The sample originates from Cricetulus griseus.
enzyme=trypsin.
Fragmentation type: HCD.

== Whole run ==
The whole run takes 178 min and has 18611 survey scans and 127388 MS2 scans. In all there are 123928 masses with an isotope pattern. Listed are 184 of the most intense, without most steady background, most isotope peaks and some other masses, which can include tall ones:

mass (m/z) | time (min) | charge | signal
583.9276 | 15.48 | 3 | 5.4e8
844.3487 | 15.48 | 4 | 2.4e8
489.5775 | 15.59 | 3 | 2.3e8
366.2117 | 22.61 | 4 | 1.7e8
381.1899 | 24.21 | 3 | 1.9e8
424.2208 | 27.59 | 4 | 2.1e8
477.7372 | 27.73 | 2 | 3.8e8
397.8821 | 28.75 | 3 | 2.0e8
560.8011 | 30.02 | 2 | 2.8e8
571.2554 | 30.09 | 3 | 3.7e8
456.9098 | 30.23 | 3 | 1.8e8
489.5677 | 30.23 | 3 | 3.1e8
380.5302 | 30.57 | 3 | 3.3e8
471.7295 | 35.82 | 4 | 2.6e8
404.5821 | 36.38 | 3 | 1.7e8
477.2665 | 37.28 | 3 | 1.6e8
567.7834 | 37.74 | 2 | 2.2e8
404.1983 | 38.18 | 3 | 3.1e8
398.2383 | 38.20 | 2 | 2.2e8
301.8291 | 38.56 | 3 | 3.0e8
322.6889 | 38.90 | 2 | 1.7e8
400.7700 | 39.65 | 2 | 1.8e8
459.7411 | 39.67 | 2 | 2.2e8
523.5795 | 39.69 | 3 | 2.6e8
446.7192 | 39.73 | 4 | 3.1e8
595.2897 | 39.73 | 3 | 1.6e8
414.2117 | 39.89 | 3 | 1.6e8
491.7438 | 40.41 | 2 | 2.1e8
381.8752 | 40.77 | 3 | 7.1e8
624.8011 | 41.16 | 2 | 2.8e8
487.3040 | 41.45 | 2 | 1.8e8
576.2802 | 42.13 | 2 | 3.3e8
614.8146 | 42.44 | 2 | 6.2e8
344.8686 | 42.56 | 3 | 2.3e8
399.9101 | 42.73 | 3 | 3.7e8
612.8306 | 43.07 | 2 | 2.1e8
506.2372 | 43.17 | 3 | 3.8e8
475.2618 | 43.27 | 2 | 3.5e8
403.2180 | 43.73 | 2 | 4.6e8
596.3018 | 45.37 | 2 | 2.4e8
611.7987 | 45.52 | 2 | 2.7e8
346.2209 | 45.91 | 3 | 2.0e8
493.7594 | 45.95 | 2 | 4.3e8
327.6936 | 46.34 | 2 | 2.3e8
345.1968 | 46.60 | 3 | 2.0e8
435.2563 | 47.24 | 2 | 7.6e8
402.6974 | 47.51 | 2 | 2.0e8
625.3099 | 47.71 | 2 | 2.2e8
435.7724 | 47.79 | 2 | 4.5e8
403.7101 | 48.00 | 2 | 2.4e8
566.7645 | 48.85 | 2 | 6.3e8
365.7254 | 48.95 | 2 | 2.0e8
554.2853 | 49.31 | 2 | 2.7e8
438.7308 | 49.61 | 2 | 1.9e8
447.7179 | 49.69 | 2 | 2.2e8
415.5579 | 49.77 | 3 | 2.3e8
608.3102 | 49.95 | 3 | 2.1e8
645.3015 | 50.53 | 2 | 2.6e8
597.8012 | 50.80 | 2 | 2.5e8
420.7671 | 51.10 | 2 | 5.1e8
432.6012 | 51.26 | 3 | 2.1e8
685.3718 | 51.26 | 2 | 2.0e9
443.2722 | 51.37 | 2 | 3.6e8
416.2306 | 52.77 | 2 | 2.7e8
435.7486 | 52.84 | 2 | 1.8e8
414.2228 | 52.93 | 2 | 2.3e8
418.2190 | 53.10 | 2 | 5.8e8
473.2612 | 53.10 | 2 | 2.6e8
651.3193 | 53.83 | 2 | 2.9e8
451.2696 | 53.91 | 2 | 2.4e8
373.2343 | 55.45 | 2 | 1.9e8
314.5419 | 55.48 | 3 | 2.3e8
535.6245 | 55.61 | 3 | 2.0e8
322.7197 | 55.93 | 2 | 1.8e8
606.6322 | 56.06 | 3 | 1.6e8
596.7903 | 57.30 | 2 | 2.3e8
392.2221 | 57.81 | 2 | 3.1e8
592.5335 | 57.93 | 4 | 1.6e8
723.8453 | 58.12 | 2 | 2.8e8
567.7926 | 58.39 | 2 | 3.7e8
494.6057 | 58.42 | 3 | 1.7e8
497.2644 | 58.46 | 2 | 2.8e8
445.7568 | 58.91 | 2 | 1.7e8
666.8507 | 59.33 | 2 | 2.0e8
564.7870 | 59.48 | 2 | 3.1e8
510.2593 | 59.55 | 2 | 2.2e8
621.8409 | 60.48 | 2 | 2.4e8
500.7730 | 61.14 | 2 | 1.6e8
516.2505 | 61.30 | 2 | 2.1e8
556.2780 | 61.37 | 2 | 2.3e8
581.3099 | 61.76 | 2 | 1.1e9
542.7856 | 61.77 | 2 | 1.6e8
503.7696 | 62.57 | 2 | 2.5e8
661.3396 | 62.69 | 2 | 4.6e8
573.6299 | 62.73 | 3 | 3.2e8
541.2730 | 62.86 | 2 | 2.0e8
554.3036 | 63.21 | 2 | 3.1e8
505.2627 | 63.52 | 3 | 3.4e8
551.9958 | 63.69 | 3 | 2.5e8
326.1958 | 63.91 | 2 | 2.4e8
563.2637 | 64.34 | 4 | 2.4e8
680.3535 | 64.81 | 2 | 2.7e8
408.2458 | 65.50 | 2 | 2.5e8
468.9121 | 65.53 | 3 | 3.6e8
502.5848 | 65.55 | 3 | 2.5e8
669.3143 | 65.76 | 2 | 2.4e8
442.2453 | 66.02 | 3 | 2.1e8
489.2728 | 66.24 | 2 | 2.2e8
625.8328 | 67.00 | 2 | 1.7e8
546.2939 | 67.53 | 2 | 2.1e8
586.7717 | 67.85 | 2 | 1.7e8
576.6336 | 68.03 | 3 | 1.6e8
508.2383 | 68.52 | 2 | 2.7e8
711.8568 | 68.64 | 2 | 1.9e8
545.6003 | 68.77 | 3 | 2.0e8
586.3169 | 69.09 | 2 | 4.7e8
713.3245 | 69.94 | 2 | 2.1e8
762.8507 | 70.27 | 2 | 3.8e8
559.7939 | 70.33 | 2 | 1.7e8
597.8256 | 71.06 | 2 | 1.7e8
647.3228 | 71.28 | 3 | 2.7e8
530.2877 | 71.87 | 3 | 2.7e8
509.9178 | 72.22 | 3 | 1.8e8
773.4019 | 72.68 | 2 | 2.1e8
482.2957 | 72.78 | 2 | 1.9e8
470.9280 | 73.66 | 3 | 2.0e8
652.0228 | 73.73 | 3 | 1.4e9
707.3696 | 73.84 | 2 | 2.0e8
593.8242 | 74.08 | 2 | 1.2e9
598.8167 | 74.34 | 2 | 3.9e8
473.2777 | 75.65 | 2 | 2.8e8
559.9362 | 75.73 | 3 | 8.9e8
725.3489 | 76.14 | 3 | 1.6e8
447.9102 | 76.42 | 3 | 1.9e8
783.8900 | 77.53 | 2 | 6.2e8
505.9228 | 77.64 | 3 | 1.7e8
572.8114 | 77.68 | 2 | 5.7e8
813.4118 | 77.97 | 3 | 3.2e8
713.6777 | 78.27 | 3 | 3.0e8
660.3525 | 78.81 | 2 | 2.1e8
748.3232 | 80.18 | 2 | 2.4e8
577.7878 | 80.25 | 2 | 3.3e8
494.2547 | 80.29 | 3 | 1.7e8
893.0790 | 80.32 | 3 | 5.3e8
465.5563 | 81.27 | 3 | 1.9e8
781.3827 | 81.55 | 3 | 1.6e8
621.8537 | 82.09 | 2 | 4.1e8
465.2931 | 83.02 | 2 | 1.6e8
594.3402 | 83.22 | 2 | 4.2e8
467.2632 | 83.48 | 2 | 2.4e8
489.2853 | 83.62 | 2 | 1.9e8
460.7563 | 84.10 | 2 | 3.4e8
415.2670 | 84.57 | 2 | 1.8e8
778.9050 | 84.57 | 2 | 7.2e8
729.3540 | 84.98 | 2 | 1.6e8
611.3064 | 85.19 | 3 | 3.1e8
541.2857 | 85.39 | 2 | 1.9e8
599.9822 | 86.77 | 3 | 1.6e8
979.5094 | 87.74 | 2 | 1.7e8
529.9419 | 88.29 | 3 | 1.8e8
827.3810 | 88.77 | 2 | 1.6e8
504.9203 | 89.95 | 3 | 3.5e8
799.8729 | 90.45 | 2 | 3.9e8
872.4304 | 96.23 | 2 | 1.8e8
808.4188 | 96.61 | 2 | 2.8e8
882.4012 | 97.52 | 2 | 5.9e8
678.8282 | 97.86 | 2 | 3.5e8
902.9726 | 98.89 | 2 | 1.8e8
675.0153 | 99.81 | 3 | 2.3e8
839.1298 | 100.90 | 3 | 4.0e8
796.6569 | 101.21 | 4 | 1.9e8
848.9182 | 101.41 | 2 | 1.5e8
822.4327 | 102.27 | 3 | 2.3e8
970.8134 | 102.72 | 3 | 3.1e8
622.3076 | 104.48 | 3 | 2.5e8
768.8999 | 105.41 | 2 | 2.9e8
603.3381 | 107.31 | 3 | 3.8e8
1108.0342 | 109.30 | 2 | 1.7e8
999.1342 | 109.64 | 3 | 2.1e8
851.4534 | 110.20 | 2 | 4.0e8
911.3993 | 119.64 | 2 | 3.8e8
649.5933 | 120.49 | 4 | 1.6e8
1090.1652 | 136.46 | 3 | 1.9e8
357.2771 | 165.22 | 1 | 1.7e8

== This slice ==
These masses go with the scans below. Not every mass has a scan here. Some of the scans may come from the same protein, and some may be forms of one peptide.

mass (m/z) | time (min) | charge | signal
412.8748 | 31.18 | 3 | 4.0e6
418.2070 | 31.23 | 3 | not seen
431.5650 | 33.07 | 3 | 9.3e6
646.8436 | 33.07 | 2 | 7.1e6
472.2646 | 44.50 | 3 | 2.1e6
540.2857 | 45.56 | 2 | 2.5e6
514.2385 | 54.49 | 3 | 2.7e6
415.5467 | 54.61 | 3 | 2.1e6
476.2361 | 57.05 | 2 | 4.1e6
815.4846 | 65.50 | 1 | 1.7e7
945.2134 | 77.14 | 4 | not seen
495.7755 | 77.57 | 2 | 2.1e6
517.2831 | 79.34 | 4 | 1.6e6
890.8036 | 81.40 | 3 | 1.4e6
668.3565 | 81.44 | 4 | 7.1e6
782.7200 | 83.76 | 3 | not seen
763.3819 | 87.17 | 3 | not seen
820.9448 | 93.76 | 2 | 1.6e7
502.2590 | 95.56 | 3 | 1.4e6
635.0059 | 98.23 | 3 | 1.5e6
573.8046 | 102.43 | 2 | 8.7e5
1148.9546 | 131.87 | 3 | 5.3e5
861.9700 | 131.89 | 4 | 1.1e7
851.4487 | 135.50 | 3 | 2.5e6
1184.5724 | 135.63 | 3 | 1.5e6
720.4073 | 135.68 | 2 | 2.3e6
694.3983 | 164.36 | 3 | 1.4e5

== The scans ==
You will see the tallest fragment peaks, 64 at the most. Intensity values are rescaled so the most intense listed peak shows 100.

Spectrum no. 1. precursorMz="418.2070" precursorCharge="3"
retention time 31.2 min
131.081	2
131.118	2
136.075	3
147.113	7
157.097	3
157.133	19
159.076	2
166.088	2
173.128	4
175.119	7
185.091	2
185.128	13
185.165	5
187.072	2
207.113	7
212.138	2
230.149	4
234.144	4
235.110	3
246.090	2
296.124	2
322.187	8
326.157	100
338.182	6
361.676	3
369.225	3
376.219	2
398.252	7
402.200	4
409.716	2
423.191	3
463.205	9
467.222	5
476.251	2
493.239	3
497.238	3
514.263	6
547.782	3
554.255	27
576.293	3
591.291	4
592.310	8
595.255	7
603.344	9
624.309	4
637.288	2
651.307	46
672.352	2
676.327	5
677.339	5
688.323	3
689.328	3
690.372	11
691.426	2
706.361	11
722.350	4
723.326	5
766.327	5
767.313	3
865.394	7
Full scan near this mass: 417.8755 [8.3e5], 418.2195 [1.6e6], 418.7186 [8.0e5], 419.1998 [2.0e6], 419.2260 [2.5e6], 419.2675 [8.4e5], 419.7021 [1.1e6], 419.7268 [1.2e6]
Potential peptides:
  ASTKVEVDM[Oxidation]EK (prob. 0.90)
Identified fragments: 131.081 is a2; 147.113 is y1; 159.076 is b2; 423.191 is y3; 547.782 is y9^2; 591.291 is y10^2; 637.288 is y5; 766.327 is y6; 865.394 is y7

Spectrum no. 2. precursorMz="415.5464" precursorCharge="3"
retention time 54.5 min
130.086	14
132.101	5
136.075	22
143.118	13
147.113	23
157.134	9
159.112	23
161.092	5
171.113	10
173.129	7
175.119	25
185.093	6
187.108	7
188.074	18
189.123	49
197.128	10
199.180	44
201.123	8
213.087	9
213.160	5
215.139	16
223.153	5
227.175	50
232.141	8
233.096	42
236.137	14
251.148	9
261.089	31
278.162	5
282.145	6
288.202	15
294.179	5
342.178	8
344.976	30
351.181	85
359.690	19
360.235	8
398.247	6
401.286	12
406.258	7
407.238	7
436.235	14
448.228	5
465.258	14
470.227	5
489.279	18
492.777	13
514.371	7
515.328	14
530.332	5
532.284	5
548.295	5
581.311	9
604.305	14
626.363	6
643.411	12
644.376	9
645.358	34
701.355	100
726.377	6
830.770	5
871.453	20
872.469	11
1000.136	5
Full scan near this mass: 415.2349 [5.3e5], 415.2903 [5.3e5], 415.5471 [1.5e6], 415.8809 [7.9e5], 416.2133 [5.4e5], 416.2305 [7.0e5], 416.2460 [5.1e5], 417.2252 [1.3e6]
Potential peptides:
  MEIGLPDEKGR (prob. 0.99)
Identified fragments: 175.119 is y1; 232.141 is y2; 233.096 is a2; 236.137 is y4-18^2; 261.089 is b2; 342.178 is y6-18^2; 351.181 is y6^2; 360.235 is y3; 436.235 is y8^2; 470.227 is int PDEK; 489.279 is y4; 492.777 is y9^2; 548.295 is y10-18^2; 604.305 is y5; 701.355 is y6; 871.453 is y8

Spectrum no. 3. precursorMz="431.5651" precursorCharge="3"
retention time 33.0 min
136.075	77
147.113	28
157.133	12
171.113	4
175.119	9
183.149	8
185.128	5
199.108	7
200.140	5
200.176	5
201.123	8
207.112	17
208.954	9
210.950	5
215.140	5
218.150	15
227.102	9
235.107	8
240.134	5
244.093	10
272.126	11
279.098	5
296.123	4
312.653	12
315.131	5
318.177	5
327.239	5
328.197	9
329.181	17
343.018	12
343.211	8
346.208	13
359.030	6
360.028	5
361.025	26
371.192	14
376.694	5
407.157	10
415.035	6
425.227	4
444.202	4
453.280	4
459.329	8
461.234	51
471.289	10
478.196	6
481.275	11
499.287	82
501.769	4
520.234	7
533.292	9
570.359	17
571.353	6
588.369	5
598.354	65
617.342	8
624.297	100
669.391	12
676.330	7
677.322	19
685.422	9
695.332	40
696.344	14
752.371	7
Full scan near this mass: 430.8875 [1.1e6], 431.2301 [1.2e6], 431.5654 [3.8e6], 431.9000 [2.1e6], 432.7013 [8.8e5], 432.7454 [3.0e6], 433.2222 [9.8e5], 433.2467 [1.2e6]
Potential peptides:
  KVVGDVAYDQAK (prob. 0.99)
Identified fragments: 136.075 is immonium Y; 147.113 is y1; 171.113 is int VA; 200.140 is y2-18; 200.176 is a2; 201.123 is y2-17; 207.112 is int AY-28; 218.150 is y2; 235.107 is int AY; 244.093 is int DQ; 272.126 is int VGD; 279.098 is int YD; 312.653 is y5^2; 315.131 is int DQA; 327.239 is b3; 328.197 is y3-18; 329.181 is y3-17; 346.208 is y3; 371.192 is int VVGD; 407.157 is int YDQ; 461.234 is y4; 471.289 is a5; 478.196 is int AYDQ; 481.275 is b5-18; 499.287 is b5; 570.359 is a6; 598.354 is b6; 624.297 is y5; 669.391 is b7; 677.322 is y6-18; 695.332 is y6

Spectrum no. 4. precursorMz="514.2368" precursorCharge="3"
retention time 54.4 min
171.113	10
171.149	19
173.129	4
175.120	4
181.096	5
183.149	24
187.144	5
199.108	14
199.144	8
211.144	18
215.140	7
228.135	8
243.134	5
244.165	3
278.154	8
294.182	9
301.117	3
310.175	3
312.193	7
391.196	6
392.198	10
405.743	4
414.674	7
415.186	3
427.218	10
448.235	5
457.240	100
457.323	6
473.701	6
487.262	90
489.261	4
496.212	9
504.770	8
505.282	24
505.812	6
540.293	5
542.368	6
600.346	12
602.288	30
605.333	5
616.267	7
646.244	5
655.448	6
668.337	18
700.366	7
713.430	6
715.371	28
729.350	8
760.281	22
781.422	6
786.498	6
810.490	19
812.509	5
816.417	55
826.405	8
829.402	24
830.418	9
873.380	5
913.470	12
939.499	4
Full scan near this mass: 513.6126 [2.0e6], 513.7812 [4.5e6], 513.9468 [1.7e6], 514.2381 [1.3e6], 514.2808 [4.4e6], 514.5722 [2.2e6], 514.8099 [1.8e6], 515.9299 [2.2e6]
Potential peptides:
  GDRDDSNLYINMK (prob. 0.85)
Identified fragments: 278.154 is y2; 392.198 is y3; 448.235 is y7^2; 505.282 is y4; 646.244 is b6; 668.337 is y5; 760.281 is b7; 781.422 is y6; 873.380 is b8

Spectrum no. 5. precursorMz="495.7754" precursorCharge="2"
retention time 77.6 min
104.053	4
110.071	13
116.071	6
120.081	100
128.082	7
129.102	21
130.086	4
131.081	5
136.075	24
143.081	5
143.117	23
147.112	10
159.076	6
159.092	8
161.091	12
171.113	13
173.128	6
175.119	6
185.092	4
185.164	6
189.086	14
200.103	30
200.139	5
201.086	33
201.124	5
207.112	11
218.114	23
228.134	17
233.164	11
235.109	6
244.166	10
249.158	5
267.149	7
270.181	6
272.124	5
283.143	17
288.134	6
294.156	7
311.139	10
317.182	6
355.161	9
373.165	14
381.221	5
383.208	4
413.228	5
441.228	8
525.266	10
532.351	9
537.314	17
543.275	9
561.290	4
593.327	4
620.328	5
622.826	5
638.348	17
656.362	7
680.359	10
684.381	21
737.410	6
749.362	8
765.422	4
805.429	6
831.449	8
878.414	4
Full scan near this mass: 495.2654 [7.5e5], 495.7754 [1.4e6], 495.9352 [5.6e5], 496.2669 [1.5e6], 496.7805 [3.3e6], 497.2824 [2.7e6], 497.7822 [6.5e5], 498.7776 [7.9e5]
Potential peptides:
  STTTIGLVQA (prob. 0.80)
Identified fragments: 161.091 is a2; 189.086 is b2; 200.103 is y2-18; 201.086 is y2-17; 218.114 is y2; 270.181 is int GLV; 272.124 is b3-18; 317.182 is y3; 373.165 is b4-18; 543.275 is b6-18; 561.290 is b6; 656.362 is b7-18; 684.381 is y7-17

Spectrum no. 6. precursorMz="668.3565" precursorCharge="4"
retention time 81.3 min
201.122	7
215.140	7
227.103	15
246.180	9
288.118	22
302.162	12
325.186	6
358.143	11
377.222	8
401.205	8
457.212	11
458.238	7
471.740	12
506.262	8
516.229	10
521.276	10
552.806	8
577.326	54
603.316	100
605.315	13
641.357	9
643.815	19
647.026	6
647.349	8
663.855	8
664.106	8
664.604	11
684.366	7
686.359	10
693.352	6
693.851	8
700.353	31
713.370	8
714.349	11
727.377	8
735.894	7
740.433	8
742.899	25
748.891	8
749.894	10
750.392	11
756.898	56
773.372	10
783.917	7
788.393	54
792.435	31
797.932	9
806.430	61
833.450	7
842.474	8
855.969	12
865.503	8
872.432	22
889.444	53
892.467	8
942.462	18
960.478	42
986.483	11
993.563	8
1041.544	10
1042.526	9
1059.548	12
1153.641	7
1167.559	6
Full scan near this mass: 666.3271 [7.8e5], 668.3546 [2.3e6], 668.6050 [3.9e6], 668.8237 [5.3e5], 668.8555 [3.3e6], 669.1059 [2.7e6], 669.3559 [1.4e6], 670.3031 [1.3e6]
Potential peptides:
  TADLDKEVNKGDILVVATGQPEMVK (prob. 0.99)
Identified fragments: 227.103 is int PE; 246.180 is y2; 288.118 is b3; 302.162 is y5^2; 358.143 is int PEM; 377.222 is y3; 401.205 is b4; 457.212 is int PEMV; 471.740 is y9-18^2; 506.262 is y4; 516.229 is b5; 521.276 is y10-18^2; 603.316 is y5; 643.815 is b12^2; 647.349 is b19^3; 663.855 is precursor-18^4; 664.106 is precursor-17^4; 700.353 is b13^2; 713.370 is y6-18; 714.349 is y6-17; 756.898 is b14^2; 773.372 is b7; 788.393 is y7; 797.932 is b15-17^2; 806.430 is b15^2; 833.450 is y23^3; 855.969 is b16^2; 872.432 is b8; 889.444 is y8; 942.462 is y9-18; 960.478 is y9; 986.483 is b9; 1041.544 is y10-18; 1042.526 is y10-17; 1059.548 is y10

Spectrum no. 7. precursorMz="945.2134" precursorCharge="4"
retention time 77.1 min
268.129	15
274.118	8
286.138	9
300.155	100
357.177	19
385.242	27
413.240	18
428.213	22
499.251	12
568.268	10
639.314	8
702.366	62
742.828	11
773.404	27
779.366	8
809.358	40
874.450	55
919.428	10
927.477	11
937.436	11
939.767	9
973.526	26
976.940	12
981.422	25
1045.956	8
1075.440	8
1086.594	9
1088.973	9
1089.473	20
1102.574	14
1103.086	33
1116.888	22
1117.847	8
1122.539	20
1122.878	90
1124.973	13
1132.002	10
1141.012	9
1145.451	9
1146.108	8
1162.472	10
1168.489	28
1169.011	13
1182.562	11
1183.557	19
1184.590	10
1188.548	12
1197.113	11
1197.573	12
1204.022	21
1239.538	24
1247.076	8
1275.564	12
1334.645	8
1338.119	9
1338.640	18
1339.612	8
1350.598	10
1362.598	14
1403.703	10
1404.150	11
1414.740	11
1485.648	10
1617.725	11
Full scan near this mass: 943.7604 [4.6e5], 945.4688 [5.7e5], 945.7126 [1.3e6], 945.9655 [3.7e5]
Potential peptides:
  VEAIPNC[Carbamidomethyl]KSEEETSPLVTHQNPSGSLVTAPELESK (prob. 0.90)
Identified fragments: 268.129 is int TSP-18; 286.138 is int TSP; 300.155 is b3; 385.242 is a4; 413.240 is b4; 702.366 is y6; 773.404 is y7; 874.450 is y8; 973.526 is y9; 1086.594 is y10; 1102.574 is y21^2; 1103.086 is y21^2 M+1; 1122.539 is y31^3; 1146.108 is y22^2; 1182.562 is b21^2; 1338.119 is b25-17^2; 1414.740 is y14

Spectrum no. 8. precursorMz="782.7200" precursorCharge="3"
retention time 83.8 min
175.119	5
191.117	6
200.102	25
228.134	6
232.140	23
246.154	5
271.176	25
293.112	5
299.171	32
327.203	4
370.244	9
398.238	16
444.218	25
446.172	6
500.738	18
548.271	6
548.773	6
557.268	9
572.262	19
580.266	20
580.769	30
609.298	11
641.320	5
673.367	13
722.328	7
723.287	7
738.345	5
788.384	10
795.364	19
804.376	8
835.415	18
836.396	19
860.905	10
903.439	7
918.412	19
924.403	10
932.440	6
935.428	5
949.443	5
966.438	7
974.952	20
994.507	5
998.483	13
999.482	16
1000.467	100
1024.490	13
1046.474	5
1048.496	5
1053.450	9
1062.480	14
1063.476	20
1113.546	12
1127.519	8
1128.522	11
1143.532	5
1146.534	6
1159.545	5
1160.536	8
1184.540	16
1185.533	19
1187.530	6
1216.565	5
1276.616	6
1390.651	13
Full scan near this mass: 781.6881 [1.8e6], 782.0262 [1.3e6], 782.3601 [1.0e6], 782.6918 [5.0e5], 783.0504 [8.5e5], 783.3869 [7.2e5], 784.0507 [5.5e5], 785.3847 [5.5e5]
Potential peptides:
  AGAVVIDC[Carbamidomethyl]GINYIPDDTKPN[Deamidated]GR (prob. 0.98)
Identified fragments: 175.119 is y1; 200.102 is b3; 228.134 is int IN; 232.140 is y2; 271.176 is a4; 299.171 is b4; 327.203 is int TKP; 370.244 is a5; 398.238 is b5; 444.218 is y4; 446.172 is int IDC[Carbamidomethyl]G; 500.738 is y9^2; 548.271 is y10-18^2; 548.773 is y10-17^2; 673.367 is y6; 788.384 is y7; 860.905 is y15^2; 918.412 is y16^2; 966.438 is y17-17^2; 974.952 is y17^2; 1000.467 is y9; 1024.490 is y18^2; 1113.546 is y10; 1216.565 is b12-17; 1276.616 is y11; 1390.651 is y12

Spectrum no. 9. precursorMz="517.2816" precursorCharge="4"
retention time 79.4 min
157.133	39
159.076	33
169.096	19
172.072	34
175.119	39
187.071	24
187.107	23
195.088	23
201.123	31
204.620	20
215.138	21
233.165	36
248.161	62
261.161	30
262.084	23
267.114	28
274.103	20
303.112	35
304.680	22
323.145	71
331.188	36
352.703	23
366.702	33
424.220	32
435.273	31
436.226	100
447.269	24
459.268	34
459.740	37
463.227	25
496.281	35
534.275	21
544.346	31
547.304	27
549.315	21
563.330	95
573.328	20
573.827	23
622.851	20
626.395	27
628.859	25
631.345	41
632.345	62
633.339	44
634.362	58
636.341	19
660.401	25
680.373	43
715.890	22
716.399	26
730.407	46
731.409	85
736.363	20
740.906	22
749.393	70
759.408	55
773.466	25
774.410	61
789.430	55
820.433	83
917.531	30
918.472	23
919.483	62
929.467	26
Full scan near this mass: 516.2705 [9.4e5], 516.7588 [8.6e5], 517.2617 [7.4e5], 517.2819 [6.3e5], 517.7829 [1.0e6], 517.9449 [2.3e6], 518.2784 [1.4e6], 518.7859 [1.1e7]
Potential peptides:
  GHQLLSADVDIKELAVETK (prob. 0.99)
Identified fragments: 195.088 is b2; 248.161 is y2; 274.103 is int SAD; 323.145 is b3; 436.226 is b4; 459.268 is y8^2; 547.304 is y5; 549.315 is b5; 573.328 is y10^2; 573.827 is y10^2 M+1; 622.851 is y11^2; 636.341 is b6; 660.401 is y6; 680.373 is y12^2; 715.890 is y13^2; 759.408 is y14^2; 789.430 is y7; 917.531 is y8
Another precursor seems to contribute: APVEHVVADAGAFLR, 3+, precursor 517.95. Ions: 169.096 is b2; 175.119 is y1; 435.273 is y3; 563.330 is y5; 633.339 is b6; 749.393 is y7; 820.433 is y8; 918.472 is b9

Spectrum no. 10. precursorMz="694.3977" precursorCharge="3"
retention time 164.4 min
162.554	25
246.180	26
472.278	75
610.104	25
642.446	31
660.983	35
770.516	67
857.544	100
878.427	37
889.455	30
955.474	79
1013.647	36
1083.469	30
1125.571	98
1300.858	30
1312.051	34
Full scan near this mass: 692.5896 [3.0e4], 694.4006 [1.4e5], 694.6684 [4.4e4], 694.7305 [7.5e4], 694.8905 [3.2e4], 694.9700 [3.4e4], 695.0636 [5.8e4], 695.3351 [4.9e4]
Potential peptides:
  KGEPITVDDLGVSGAVAVLLK (prob. 0.90)
Identified fragments: 642.446 is y6; 770.516 is y8; 857.544 is y9; 955.474 is b9; 1013.647 is y11; 1125.571 is b11

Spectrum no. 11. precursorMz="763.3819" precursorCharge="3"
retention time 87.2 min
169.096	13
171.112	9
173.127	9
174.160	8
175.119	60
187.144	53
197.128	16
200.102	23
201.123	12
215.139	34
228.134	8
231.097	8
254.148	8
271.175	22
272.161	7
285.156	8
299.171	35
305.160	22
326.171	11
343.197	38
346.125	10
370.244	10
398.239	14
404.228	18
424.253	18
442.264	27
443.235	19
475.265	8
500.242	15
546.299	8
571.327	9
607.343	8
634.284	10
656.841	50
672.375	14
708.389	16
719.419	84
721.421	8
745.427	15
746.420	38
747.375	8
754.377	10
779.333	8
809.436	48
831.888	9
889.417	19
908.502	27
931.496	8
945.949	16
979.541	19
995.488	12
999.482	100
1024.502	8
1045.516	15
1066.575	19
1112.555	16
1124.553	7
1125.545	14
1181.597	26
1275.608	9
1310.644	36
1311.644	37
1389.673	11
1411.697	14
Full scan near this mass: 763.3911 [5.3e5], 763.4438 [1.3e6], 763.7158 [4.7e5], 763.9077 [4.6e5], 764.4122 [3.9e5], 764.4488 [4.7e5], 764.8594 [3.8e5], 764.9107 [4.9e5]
Relative to scan 8, this peptide measures about 58.01 Da lighter. The peaks in common include scan 8's b3, b4, b5 and y1. Shifted by that mass, divided by the ion's charge: scan 8's y15^2 to 831.888, y16^2 to 889.417, y17^2 to 945.949, y18^2 to 995.488.
Potential peptides:
  AGAVVIDCGINYIPDDTKPNGR (prob. 0.99)
Identified fragments: 175.119 is y1; 200.102 is b3; 228.134 is int GAV; 271.175 is a4; 285.156 is int GIN; 299.171 is b4; 326.171 is int IPD; 370.244 is a5; 398.239 is b5; 443.235 is y4; 500.242 is y9^2; 571.327 is y5; 672.375 is y6; 831.888 is y15^2; 889.417 is y16^2; 945.949 is y17^2; 995.488 is y18^2; 999.482 is y9; 1112.555 is y10; 1389.673 is y12

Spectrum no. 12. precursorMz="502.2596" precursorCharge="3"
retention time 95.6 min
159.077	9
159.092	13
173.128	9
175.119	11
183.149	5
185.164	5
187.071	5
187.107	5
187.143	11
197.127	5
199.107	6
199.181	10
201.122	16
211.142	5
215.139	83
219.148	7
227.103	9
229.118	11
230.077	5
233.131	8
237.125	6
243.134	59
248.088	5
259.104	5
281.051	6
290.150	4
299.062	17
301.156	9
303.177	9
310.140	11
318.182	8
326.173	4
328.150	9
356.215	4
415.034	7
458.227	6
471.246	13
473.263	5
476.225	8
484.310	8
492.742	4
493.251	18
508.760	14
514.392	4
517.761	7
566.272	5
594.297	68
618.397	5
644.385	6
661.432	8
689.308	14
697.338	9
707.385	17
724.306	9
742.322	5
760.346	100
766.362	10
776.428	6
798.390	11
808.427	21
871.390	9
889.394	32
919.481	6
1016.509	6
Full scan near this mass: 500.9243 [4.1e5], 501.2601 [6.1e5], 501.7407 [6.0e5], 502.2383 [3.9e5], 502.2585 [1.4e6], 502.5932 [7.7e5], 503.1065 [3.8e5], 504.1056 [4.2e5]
Potential peptides:
  LEIDPETITW[Trp->Kynurenin]QR (prob. 0.90)
Identified fragments: 159.092 is immonium W; 175.119 is y1; 199.107 is int PE-28; 201.122 is int ID-28; 215.139 is a2; 227.103 is int PE; 229.118 is int ID; 243.134 is b2; 303.177 is y2; 310.140 is int PET-18; 326.173 is int IDP; 328.150 is int PET; 356.215 is b3; 471.246 is b4; 476.225 is y3-17; 493.251 is y3; 508.760 is y8-18^2; 517.761 is y8^2; 566.272 is y9-18^2; 594.297 is y4; 697.338 is b6; 707.385 is y5; 798.390 is b7; 808.427 is y6; 1016.509 is y8-18

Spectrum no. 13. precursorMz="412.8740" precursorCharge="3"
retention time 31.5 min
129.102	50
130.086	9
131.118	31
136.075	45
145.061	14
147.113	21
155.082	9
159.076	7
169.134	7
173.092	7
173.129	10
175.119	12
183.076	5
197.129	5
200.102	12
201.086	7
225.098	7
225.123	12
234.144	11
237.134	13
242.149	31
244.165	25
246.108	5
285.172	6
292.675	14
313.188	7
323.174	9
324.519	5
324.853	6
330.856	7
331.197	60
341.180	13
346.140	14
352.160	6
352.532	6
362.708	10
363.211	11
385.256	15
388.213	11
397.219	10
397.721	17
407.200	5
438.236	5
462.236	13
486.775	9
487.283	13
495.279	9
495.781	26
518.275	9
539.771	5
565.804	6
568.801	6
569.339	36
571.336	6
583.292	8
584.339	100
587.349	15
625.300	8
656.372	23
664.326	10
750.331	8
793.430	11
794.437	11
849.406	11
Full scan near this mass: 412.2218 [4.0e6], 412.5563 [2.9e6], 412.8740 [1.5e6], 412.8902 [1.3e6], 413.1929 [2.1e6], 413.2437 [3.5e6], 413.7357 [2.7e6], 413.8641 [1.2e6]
Against scan 1, this peptide measures about 16.00 Da lighter. Recurring here: scan 1's b2 and y1. Moved by the same mass, divided by the ion's charge: scan 1's y3 to 407.200, y6 to 750.331, y7 to 849.406, y9^2 to 539.771, y10^2 to 583.292.
Potential peptides:
  ASTKVEVDMEK (prob. 0.90)
Identified fragments: 129.102 is y1-18; 130.086 is y1-17; 147.113 is y1; 159.076 is b2; 388.213 is b4; 407.200 is y3; 487.283 is b5; 539.771 is y9^2; 583.292 is y10^2; 750.331 is y6; 849.406 is y7
Another precursor seems to contribute: SGTPVHSPSPIR, 3+, precursor 412.22. Ions: 145.061 is b2; 175.119 is y1; 246.108 is b3; 385.256 is y3; 569.339 is y5; 656.372 is y6; 793.430 is y7

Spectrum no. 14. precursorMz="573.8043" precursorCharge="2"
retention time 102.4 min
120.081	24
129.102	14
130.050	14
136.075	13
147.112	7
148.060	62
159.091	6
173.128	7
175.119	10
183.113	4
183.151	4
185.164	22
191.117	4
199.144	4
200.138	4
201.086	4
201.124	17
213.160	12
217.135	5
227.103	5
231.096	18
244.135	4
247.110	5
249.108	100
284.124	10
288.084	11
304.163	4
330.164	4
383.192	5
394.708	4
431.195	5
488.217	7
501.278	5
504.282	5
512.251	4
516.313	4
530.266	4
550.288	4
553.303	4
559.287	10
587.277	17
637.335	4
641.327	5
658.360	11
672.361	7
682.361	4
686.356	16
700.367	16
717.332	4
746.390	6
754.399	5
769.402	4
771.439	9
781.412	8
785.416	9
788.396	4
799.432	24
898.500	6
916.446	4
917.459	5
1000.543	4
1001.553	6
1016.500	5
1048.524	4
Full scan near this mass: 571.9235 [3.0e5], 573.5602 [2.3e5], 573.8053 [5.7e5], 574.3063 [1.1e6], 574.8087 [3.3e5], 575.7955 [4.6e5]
Potential peptides:
  LVGPEGFVVTE (prob. 0.99)
Identified fragments: 120.081 is immonium F; 130.050 is y1-18; 148.060 is y1; 173.128 is int VT-28; 183.113 is int VT-18; 185.164 is a2; 199.144 is int VV; 201.124 is int VT; 213.160 is b2; 227.103 is int PE; 231.096 is y2-18; 249.108 is y2; 284.124 is int GPE; 304.163 is int GFV; 330.164 is y3-18; 383.192 is int VGPE; 431.195 is int PEGF; 553.303 is b6; 682.361 is b7-18; 700.367 is b7; 771.439 is a8; 799.432 is b8; 898.500 is b9; 916.446 is y9-18

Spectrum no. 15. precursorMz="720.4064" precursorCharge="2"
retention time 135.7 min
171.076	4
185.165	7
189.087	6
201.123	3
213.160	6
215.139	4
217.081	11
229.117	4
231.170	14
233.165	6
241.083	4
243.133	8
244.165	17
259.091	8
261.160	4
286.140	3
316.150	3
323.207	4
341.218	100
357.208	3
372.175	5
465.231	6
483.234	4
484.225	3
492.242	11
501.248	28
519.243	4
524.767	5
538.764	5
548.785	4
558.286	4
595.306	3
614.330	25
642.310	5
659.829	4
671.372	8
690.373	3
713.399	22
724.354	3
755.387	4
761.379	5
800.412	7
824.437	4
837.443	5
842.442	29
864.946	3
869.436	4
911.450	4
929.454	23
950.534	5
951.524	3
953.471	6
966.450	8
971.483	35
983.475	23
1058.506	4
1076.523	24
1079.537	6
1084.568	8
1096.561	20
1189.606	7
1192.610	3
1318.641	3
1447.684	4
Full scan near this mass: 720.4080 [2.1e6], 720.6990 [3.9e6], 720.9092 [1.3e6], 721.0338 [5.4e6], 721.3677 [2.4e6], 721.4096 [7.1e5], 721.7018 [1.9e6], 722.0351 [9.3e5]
Potential peptides:
  IDGVEQLNNILVI (prob. 0.99)
Identified fragments: 201.123 is a2; 213.160 is y2-18; 229.117 is b2; 231.170 is y2; 286.140 is b3; 642.310 is b6; 755.387 is b7; 869.436 is b8; 966.450 is b9-17; 983.475 is b9; 1079.537 is b10-17; 1096.561 is b10; 1192.610 is b11-17

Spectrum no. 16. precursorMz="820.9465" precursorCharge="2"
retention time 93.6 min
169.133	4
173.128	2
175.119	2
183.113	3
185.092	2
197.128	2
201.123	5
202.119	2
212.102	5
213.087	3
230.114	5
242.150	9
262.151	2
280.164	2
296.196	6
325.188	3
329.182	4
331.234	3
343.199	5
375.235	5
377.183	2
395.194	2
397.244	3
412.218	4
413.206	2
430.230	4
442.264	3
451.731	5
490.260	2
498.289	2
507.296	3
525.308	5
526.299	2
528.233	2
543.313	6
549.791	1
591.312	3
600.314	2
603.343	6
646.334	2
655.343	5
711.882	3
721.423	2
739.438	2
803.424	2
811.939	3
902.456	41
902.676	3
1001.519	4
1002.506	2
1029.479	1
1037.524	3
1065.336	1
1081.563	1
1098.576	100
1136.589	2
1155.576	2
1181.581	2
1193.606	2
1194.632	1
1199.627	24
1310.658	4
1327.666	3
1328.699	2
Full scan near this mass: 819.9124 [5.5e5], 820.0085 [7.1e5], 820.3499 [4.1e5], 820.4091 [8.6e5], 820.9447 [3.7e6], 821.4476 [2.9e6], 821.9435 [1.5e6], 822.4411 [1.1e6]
Potential peptides:
  LSLQTPVPSDIDISR (prob. 0.99)
Identified fragments: 169.133 is int PV-28; 173.128 is a2; 175.119 is y1; 183.113 is b2-18; 185.092 is int PS; 197.128 is int PV; 201.123 is b2; 202.119 is int QT-28; 212.102 is int QT-18; 230.114 is int QT; 242.150 is int LQ; 262.151 is y2; 296.196 is b3-18; 325.188 is int LQT-18; 329.182 is int SLQ; 343.199 is int LQT; 375.235 is y3; 430.230 is int SLQT; 442.264 is b4; 451.731 is y8^2; 490.260 is y4; 543.313 is b5; 549.791 is y10^2; 591.312 is y11-18^2; 600.314 is y11^2; 603.343 is y5; 655.343 is y12-18^2; 711.882 is y13-18^2; 721.423 is b7-18; 739.438 is b7; 811.939 is precursor-18^2; 902.456 is y8; 1001.519 is y9; 1098.576 is y10; 1199.627 is y11; 1310.658 is y12-17

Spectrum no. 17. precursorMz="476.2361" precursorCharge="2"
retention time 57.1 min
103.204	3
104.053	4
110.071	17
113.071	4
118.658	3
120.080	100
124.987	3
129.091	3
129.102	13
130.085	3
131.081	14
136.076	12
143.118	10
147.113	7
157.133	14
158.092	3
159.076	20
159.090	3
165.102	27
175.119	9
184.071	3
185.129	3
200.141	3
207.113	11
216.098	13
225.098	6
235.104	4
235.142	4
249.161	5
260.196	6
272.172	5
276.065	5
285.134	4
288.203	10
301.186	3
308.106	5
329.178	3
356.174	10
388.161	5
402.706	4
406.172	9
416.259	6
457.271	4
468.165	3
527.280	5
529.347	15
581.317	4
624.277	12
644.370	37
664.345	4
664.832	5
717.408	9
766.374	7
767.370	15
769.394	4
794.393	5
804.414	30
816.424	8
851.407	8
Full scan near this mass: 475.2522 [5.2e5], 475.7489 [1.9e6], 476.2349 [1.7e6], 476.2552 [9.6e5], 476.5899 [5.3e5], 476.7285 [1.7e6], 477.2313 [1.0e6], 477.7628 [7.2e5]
Potential peptides:
  FC[Carbamidomethyl]DIQIR (prob. 0.99)
Identified fragments: 120.080 is immonium F; 158.092 is y1-17; 175.119 is y1; 288.203 is y2; 308.106 is b2; 402.706 is y6^2; 416.259 is y3; 529.347 is y4; 644.370 is y5

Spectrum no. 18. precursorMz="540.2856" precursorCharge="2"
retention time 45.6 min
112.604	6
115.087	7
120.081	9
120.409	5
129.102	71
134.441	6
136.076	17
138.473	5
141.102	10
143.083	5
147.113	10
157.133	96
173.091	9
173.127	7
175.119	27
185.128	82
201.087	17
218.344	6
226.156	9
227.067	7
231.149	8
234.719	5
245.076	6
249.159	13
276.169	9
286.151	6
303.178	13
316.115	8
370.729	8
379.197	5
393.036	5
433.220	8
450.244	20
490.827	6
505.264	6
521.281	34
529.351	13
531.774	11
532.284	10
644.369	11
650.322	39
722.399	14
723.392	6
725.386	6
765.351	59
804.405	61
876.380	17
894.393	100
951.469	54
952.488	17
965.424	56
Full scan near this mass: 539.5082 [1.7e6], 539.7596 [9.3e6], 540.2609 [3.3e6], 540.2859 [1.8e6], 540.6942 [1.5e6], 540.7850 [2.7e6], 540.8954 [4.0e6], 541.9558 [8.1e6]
Compared with scan 17, the neutral mass is about 128.10 Da heavier. Shared peaks include that scan's y1, y4 and y5.
Potential peptides:
  KFC[Carbamidomethyl]DIQIR (prob. 0.95)
Identified fragments: 120.081 is immonium F; 175.119 is y1; 276.169 is b2; 529.351 is y4; 531.774 is precursor-17^2; 644.369 is y5; 804.405 is y6; 951.469 is y7
Another precursor seems to contribute: LAEDEAFQR, 2+, precursor 539.76. Ions: 185.128 is b2; 303.178 is y2; 450.244 is y3; 521.281 is y4; 650.322 is y5; 765.351 is y6; 894.393 is y7

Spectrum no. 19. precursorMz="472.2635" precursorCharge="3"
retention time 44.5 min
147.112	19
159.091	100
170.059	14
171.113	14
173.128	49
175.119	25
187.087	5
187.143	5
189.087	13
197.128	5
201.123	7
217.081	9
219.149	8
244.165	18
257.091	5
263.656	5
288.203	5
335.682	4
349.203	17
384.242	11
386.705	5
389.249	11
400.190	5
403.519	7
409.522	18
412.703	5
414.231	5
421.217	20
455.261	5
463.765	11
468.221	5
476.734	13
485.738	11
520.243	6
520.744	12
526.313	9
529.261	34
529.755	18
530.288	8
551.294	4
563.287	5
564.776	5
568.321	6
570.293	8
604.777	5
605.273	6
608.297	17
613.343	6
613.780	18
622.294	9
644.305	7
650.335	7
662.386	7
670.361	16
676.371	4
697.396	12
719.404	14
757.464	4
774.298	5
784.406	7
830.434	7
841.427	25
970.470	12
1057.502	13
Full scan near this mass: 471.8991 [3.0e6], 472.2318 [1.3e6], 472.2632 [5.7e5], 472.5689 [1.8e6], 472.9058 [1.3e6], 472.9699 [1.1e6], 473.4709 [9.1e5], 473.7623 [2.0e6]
Potential peptides:
  VRQPSQGPTFGIK (prob. 0.80)
Identified fragments: 147.112 is y1; 384.242 is b3; 551.294 is b5-17; 568.321 is b5; 662.386 is y6; 719.404 is y7; 830.434 is y8-17

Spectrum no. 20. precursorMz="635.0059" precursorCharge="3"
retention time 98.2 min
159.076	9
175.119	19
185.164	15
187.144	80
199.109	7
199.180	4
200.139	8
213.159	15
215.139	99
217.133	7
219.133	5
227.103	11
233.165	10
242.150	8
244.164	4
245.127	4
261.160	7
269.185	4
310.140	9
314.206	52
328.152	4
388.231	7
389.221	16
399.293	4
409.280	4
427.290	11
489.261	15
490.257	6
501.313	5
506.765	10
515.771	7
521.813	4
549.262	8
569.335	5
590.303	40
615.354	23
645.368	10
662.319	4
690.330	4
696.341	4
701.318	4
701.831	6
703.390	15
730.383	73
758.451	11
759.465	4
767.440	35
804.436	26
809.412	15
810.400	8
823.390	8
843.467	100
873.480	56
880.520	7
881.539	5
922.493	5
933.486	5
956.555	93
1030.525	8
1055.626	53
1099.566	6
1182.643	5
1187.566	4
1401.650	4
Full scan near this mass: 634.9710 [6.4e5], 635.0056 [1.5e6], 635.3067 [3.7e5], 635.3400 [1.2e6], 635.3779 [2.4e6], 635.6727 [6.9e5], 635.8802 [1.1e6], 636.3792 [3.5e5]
Potential peptides:
  FVRLEIDPETITWQR (prob. 0.99)
Identified fragments: 175.119 is y1; 245.127 is y3^2; 310.140 is int PET-18; 328.152 is int PET; 489.261 is y3; 506.765 is y8-18^2; 515.771 is y8^2; 590.303 is y4; 645.368 is b5; 703.390 is y5; 758.451 is b6; 804.436 is y6; 873.480 is b7; 933.486 is y7; 1030.525 is y8; 1099.566 is b9

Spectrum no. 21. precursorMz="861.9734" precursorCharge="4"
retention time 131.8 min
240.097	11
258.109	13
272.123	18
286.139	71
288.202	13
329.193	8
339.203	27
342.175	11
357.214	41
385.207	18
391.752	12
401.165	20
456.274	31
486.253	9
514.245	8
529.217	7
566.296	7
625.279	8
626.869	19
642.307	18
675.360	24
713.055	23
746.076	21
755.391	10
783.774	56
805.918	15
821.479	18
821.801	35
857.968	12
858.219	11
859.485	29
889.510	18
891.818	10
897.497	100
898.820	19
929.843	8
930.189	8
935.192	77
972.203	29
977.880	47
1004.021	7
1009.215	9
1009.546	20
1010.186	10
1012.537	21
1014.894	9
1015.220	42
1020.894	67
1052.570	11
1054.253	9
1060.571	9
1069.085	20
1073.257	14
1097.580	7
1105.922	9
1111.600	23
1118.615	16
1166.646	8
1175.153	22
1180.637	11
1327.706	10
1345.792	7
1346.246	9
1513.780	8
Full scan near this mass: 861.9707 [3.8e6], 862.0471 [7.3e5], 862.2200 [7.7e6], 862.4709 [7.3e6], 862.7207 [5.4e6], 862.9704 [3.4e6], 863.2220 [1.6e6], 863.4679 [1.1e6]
Relative to scan 15, this peptide measures about 2005.07 Da heavier. Shared peaks include scan 15's b3, b6 and b7.
Potential peptides:
  IDGVEQLNNILVIGMTNRPDLIDEALLRPGR (prob. 0.99)
Identified fragments: 240.097 is int EQ-18; 258.109 is int EQ; 272.123 is int DGV; 286.139 is b3; 329.193 is y3; 342.175 is int LNN; 357.214 is a4; 385.207 is b4; 391.752 is y7^2; 401.165 is int DGVE; 456.274 is y8^2; 486.253 is a5; 514.245 is b5; 625.279 is b6-17; 626.869 is y11^2; 642.307 is b6; 675.360 is y18^3; 713.055 is y19^3; 746.076 is y20^3; 755.391 is b7; 783.774 is y21^3; 859.485 is y23^3; 897.497 is y24^3; 935.192 is y25^3; 977.880 is y26^3; 1004.021 is y18-17^2; 1009.546 is y9-17; 1012.537 is y18^2; 1020.894 is y27^3; 1060.571 is y19-17^2; 1069.085 is y19^2; 1118.615 is y20^2; 1166.646 is y21-17^2; 1175.153 is y21^2
Another precursor seems to contribute: IPWFQYPIIYDIR, 2+, precursor 862.46. Ions: 288.202 is y2; 566.296 is y4; 889.510 is y7; 1052.570 is y8; 1180.637 is y9; 1327.706 is y10; 1513.780 is y11

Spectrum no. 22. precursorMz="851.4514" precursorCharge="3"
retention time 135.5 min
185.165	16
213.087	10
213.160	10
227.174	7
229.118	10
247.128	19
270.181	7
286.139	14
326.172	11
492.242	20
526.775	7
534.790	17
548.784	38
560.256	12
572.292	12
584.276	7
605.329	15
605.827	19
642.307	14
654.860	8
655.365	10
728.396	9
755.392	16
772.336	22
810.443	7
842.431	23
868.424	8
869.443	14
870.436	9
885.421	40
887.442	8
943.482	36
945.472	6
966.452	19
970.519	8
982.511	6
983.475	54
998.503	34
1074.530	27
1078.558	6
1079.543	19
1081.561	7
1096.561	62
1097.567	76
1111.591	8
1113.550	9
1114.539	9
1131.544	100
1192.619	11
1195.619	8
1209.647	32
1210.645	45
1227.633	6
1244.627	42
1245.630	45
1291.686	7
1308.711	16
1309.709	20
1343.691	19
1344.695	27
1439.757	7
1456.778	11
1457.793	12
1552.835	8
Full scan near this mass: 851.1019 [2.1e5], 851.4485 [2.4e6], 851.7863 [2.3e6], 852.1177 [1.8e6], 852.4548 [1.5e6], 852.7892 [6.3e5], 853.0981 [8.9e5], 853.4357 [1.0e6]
Compared with scan 21, this peptide measures about 892.53 Da lighter. Recurring here: that scan's b3, b6 and b7.
Potential peptides:
  IDGVEQLNNILVIGMTNRPDLID (prob. 0.99)
Identified fragments: 185.165 is int LV-28; 213.087 is int PD; 213.160 is int LV; 227.174 is int IL; 229.118 is b2; 247.128 is y2; 270.181 is int VIG; 286.139 is b3; 326.172 is int PDL; 572.292 is y5; 642.307 is b6; 728.396 is y6; 755.392 is b7; 842.431 is y7; 869.443 is b8; 943.482 is y8; 966.452 is b9-17; 982.511 is b18-17^2; 983.475 is b9; 1074.530 is y9; 1078.558 is b10-18; 1079.543 is b10-17; 1096.561 is b10; 1097.567 is b10 M+1; 1131.544 is y10; 1192.619 is b11-17; 1209.647 is b11; 1210.645 is b11 M+1; 1244.627 is y11; 1245.630 is y11 M+1; 1291.686 is b12-17; 1308.711 is b12; 1309.709 is b12 M+1; 1343.691 is y12; 1344.695 is y12 M+1; 1439.757 is y13-17; 1456.778 is y13; 1457.793 is y13 M+1; 1552.835 is y14-17

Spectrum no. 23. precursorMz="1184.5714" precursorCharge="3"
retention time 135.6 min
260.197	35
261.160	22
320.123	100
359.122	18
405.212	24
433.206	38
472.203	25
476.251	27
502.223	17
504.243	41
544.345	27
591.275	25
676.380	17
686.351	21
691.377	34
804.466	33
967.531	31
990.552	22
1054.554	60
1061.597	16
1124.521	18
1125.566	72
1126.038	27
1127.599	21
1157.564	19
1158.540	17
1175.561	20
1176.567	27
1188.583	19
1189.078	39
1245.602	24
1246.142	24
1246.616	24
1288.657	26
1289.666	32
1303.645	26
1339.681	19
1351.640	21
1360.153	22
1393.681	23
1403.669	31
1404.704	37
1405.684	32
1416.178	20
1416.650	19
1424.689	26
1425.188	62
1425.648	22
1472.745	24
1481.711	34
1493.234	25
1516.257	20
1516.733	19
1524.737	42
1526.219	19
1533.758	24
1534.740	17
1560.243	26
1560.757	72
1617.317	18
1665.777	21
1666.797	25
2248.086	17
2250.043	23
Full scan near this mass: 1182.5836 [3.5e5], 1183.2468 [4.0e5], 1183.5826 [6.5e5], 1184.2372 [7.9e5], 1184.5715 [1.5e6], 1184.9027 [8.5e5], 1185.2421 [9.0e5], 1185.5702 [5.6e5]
Potential peptides:
  GDFLASLENDIKPAFGTN[Deamidated]QEDYASYIM[Oxidation]NGIIK (prob. 0.50)
  GDFLASLENDIKPAFGTNQ[Deamidated]EDYASYIM[Oxidation]NGIIK (prob. 0.25)
  GDFLASLEN[Deamidated]DIKPAFGTNQEDYASYIM[Oxidation]NGIIK (prob. 0.10)
Identified fragments for the first candidate: 260.197 is y2; 261.160 is int FL; 320.123 is b3; 359.122 is int END; 405.212 is a4; 433.206 is b4; 472.203 is int LEND; 476.251 is a5; 504.243 is b5; 544.345 is y5; 591.275 is b6; 686.351 is b7-18; 691.377 is y6; 804.466 is y7; 967.531 is y8; 1054.554 is y9; 1061.597 is y10-64; 1157.564 is b11-18; 1158.540 is b11-17; 1175.561 is b11; 1176.567 is b11 M+1; 1189.078 is y21^2; 1245.602 is y22^2; 1288.657 is y11; 1289.666 is y11 M+1; 1303.645 is b12; 1339.681 is y12-64; 1351.640 is y24-17^2; 1360.153 is y24^2; 1403.669 is y12; 1416.178 is y25-17^2; 1424.689 is y25^2; 1425.188 is y25^2 M+1; 1524.737 is y27^2; 1560.243 is y28^2; 1560.757 is y28^2 M+1

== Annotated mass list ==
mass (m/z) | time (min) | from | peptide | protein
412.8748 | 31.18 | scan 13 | ASTKVEVDMEK | NSF
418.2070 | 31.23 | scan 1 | ASTKVEVDM[Oxidation]EK | NSF
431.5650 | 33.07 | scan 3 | KVVGDVAYDQAK | C-1-tetrahydrofolate synthase, cytoplasmic (A0A061HZ51)
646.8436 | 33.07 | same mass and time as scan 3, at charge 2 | KVVGDVAYDQAK | C-1-tetrahydrofolate synthase, cytoplasmic (A0A061HZ51)
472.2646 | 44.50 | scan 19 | VRQPSQGPTFGIK (uncertain) | C-1-tetrahydrofolate synthase, cytoplasmic (A0A061HZ51), if the peptide is right
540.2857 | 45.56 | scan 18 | KFC[Carbamidomethyl]DIQIR | C-1-tetrahydrofolate synthase, cytoplasmic (A0A061HZ51)
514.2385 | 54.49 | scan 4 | GDRDDSNLYINMK | C-1-tetrahydrofolate synthase, cytoplasmic (A0A061HZ51)
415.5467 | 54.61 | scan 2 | MEIGLPDEKGR | NSF
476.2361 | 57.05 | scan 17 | FC[Carbamidomethyl]DIQIR | C-1-tetrahydrofolate synthase, cytoplasmic (A0A061HZ51)
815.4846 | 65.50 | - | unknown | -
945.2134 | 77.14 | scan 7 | VEAIPNC[Carbamidomethyl]KSEEETSPLVTHQNPSGSLVTAPELESK | Amino acid transporter (G3H125)
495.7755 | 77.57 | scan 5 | STTTIGLVQA (uncertain) | C-1-tetrahydrofolate synthase, cytoplasmic (A0A061HZ51), if the peptide is right
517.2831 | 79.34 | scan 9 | GHQLLSADVDIKELAVETK | NSF
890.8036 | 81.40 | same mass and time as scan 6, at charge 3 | TADLDKEVNKGDILVVATGQPEMVK | C-1-tetrahydrofolate synthase, cytoplasmic (A0A061HZ51)
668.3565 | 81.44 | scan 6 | TADLDKEVNKGDILVVATGQPEMVK | C-1-tetrahydrofolate synthase, cytoplasmic (A0A061HZ51)
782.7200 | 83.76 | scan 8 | AGAVVIDC[Carbamidomethyl]GINYIPDDTKPN[Deamidated]GR | C-1-tetrahydrofolate synthase, cytoplasmic (A0A061HZ51)
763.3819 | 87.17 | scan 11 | AGAVVIDCGINYIPDDTKPNGR | C-1-tetrahydrofolate synthase, cytoplasmic (A0A061HZ51)
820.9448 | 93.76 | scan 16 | LSLQTPVPSDIDISR | C-1-tetrahydrofolate synthase, cytoplasmic (A0A061HZ51)
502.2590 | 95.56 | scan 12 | LEIDPETITW[Trp->Kynurenin]QR | C-1-tetrahydrofolate synthase, cytoplasmic (A0A061HZ51)
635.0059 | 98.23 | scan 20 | FVRLEIDPETITWQR | C-1-tetrahydrofolate synthase, cytoplasmic (A0A061HZ51)
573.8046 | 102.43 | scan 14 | LVGPEGFVVTE | C-1-tetrahydrofolate synthase, cytoplasmic (A0A061HZ51)
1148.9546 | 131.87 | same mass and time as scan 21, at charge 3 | IDGVEQLNNILVIGMTNRPDLIDEALLRPGR | NSF
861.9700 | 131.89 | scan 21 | IDGVEQLNNILVIGMTNRPDLIDEALLRPGR | NSF
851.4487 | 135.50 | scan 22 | IDGVEQLNNILVIGMTNRPDLID | NSF
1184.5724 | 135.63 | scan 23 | GDFLASLENDIKPAFGTN[Deamidated]QEDYASYIM[Oxidation]NGIIK (site uncertain) | NSF
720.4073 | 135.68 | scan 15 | IDGVEQLNNILVI | NSF
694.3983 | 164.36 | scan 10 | KGEPITVDDLGVSGAVAVLLK | C-1-tetrahydrofolate synthase, cytoplasmic (A0A061HZ51)

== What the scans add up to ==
- Scans 1, 2, 9, 13, 15, 21, 22 and 23: 7 peptides of Vesicle-fusing ATPase (NSF, P18708). These scans cover residues 358-388, 393-403, 416-434, 459-469 and 478-509 of its 744 residues.
- Scans 3, 4, 6, 8, 10, 11, 12, 14, 16, 17, 18 and 20: 11 peptides of C-1-tetrahydrofolate synthase, cytoplasmic (H671_5g14786, A0A061HZ51). These scans cover residues 44-56, 199-223, 229-262, 310-324, 500-507, 530-544, 608-628 and 670-680 of its 947 residues. Scans 5 and 19 may belong here too.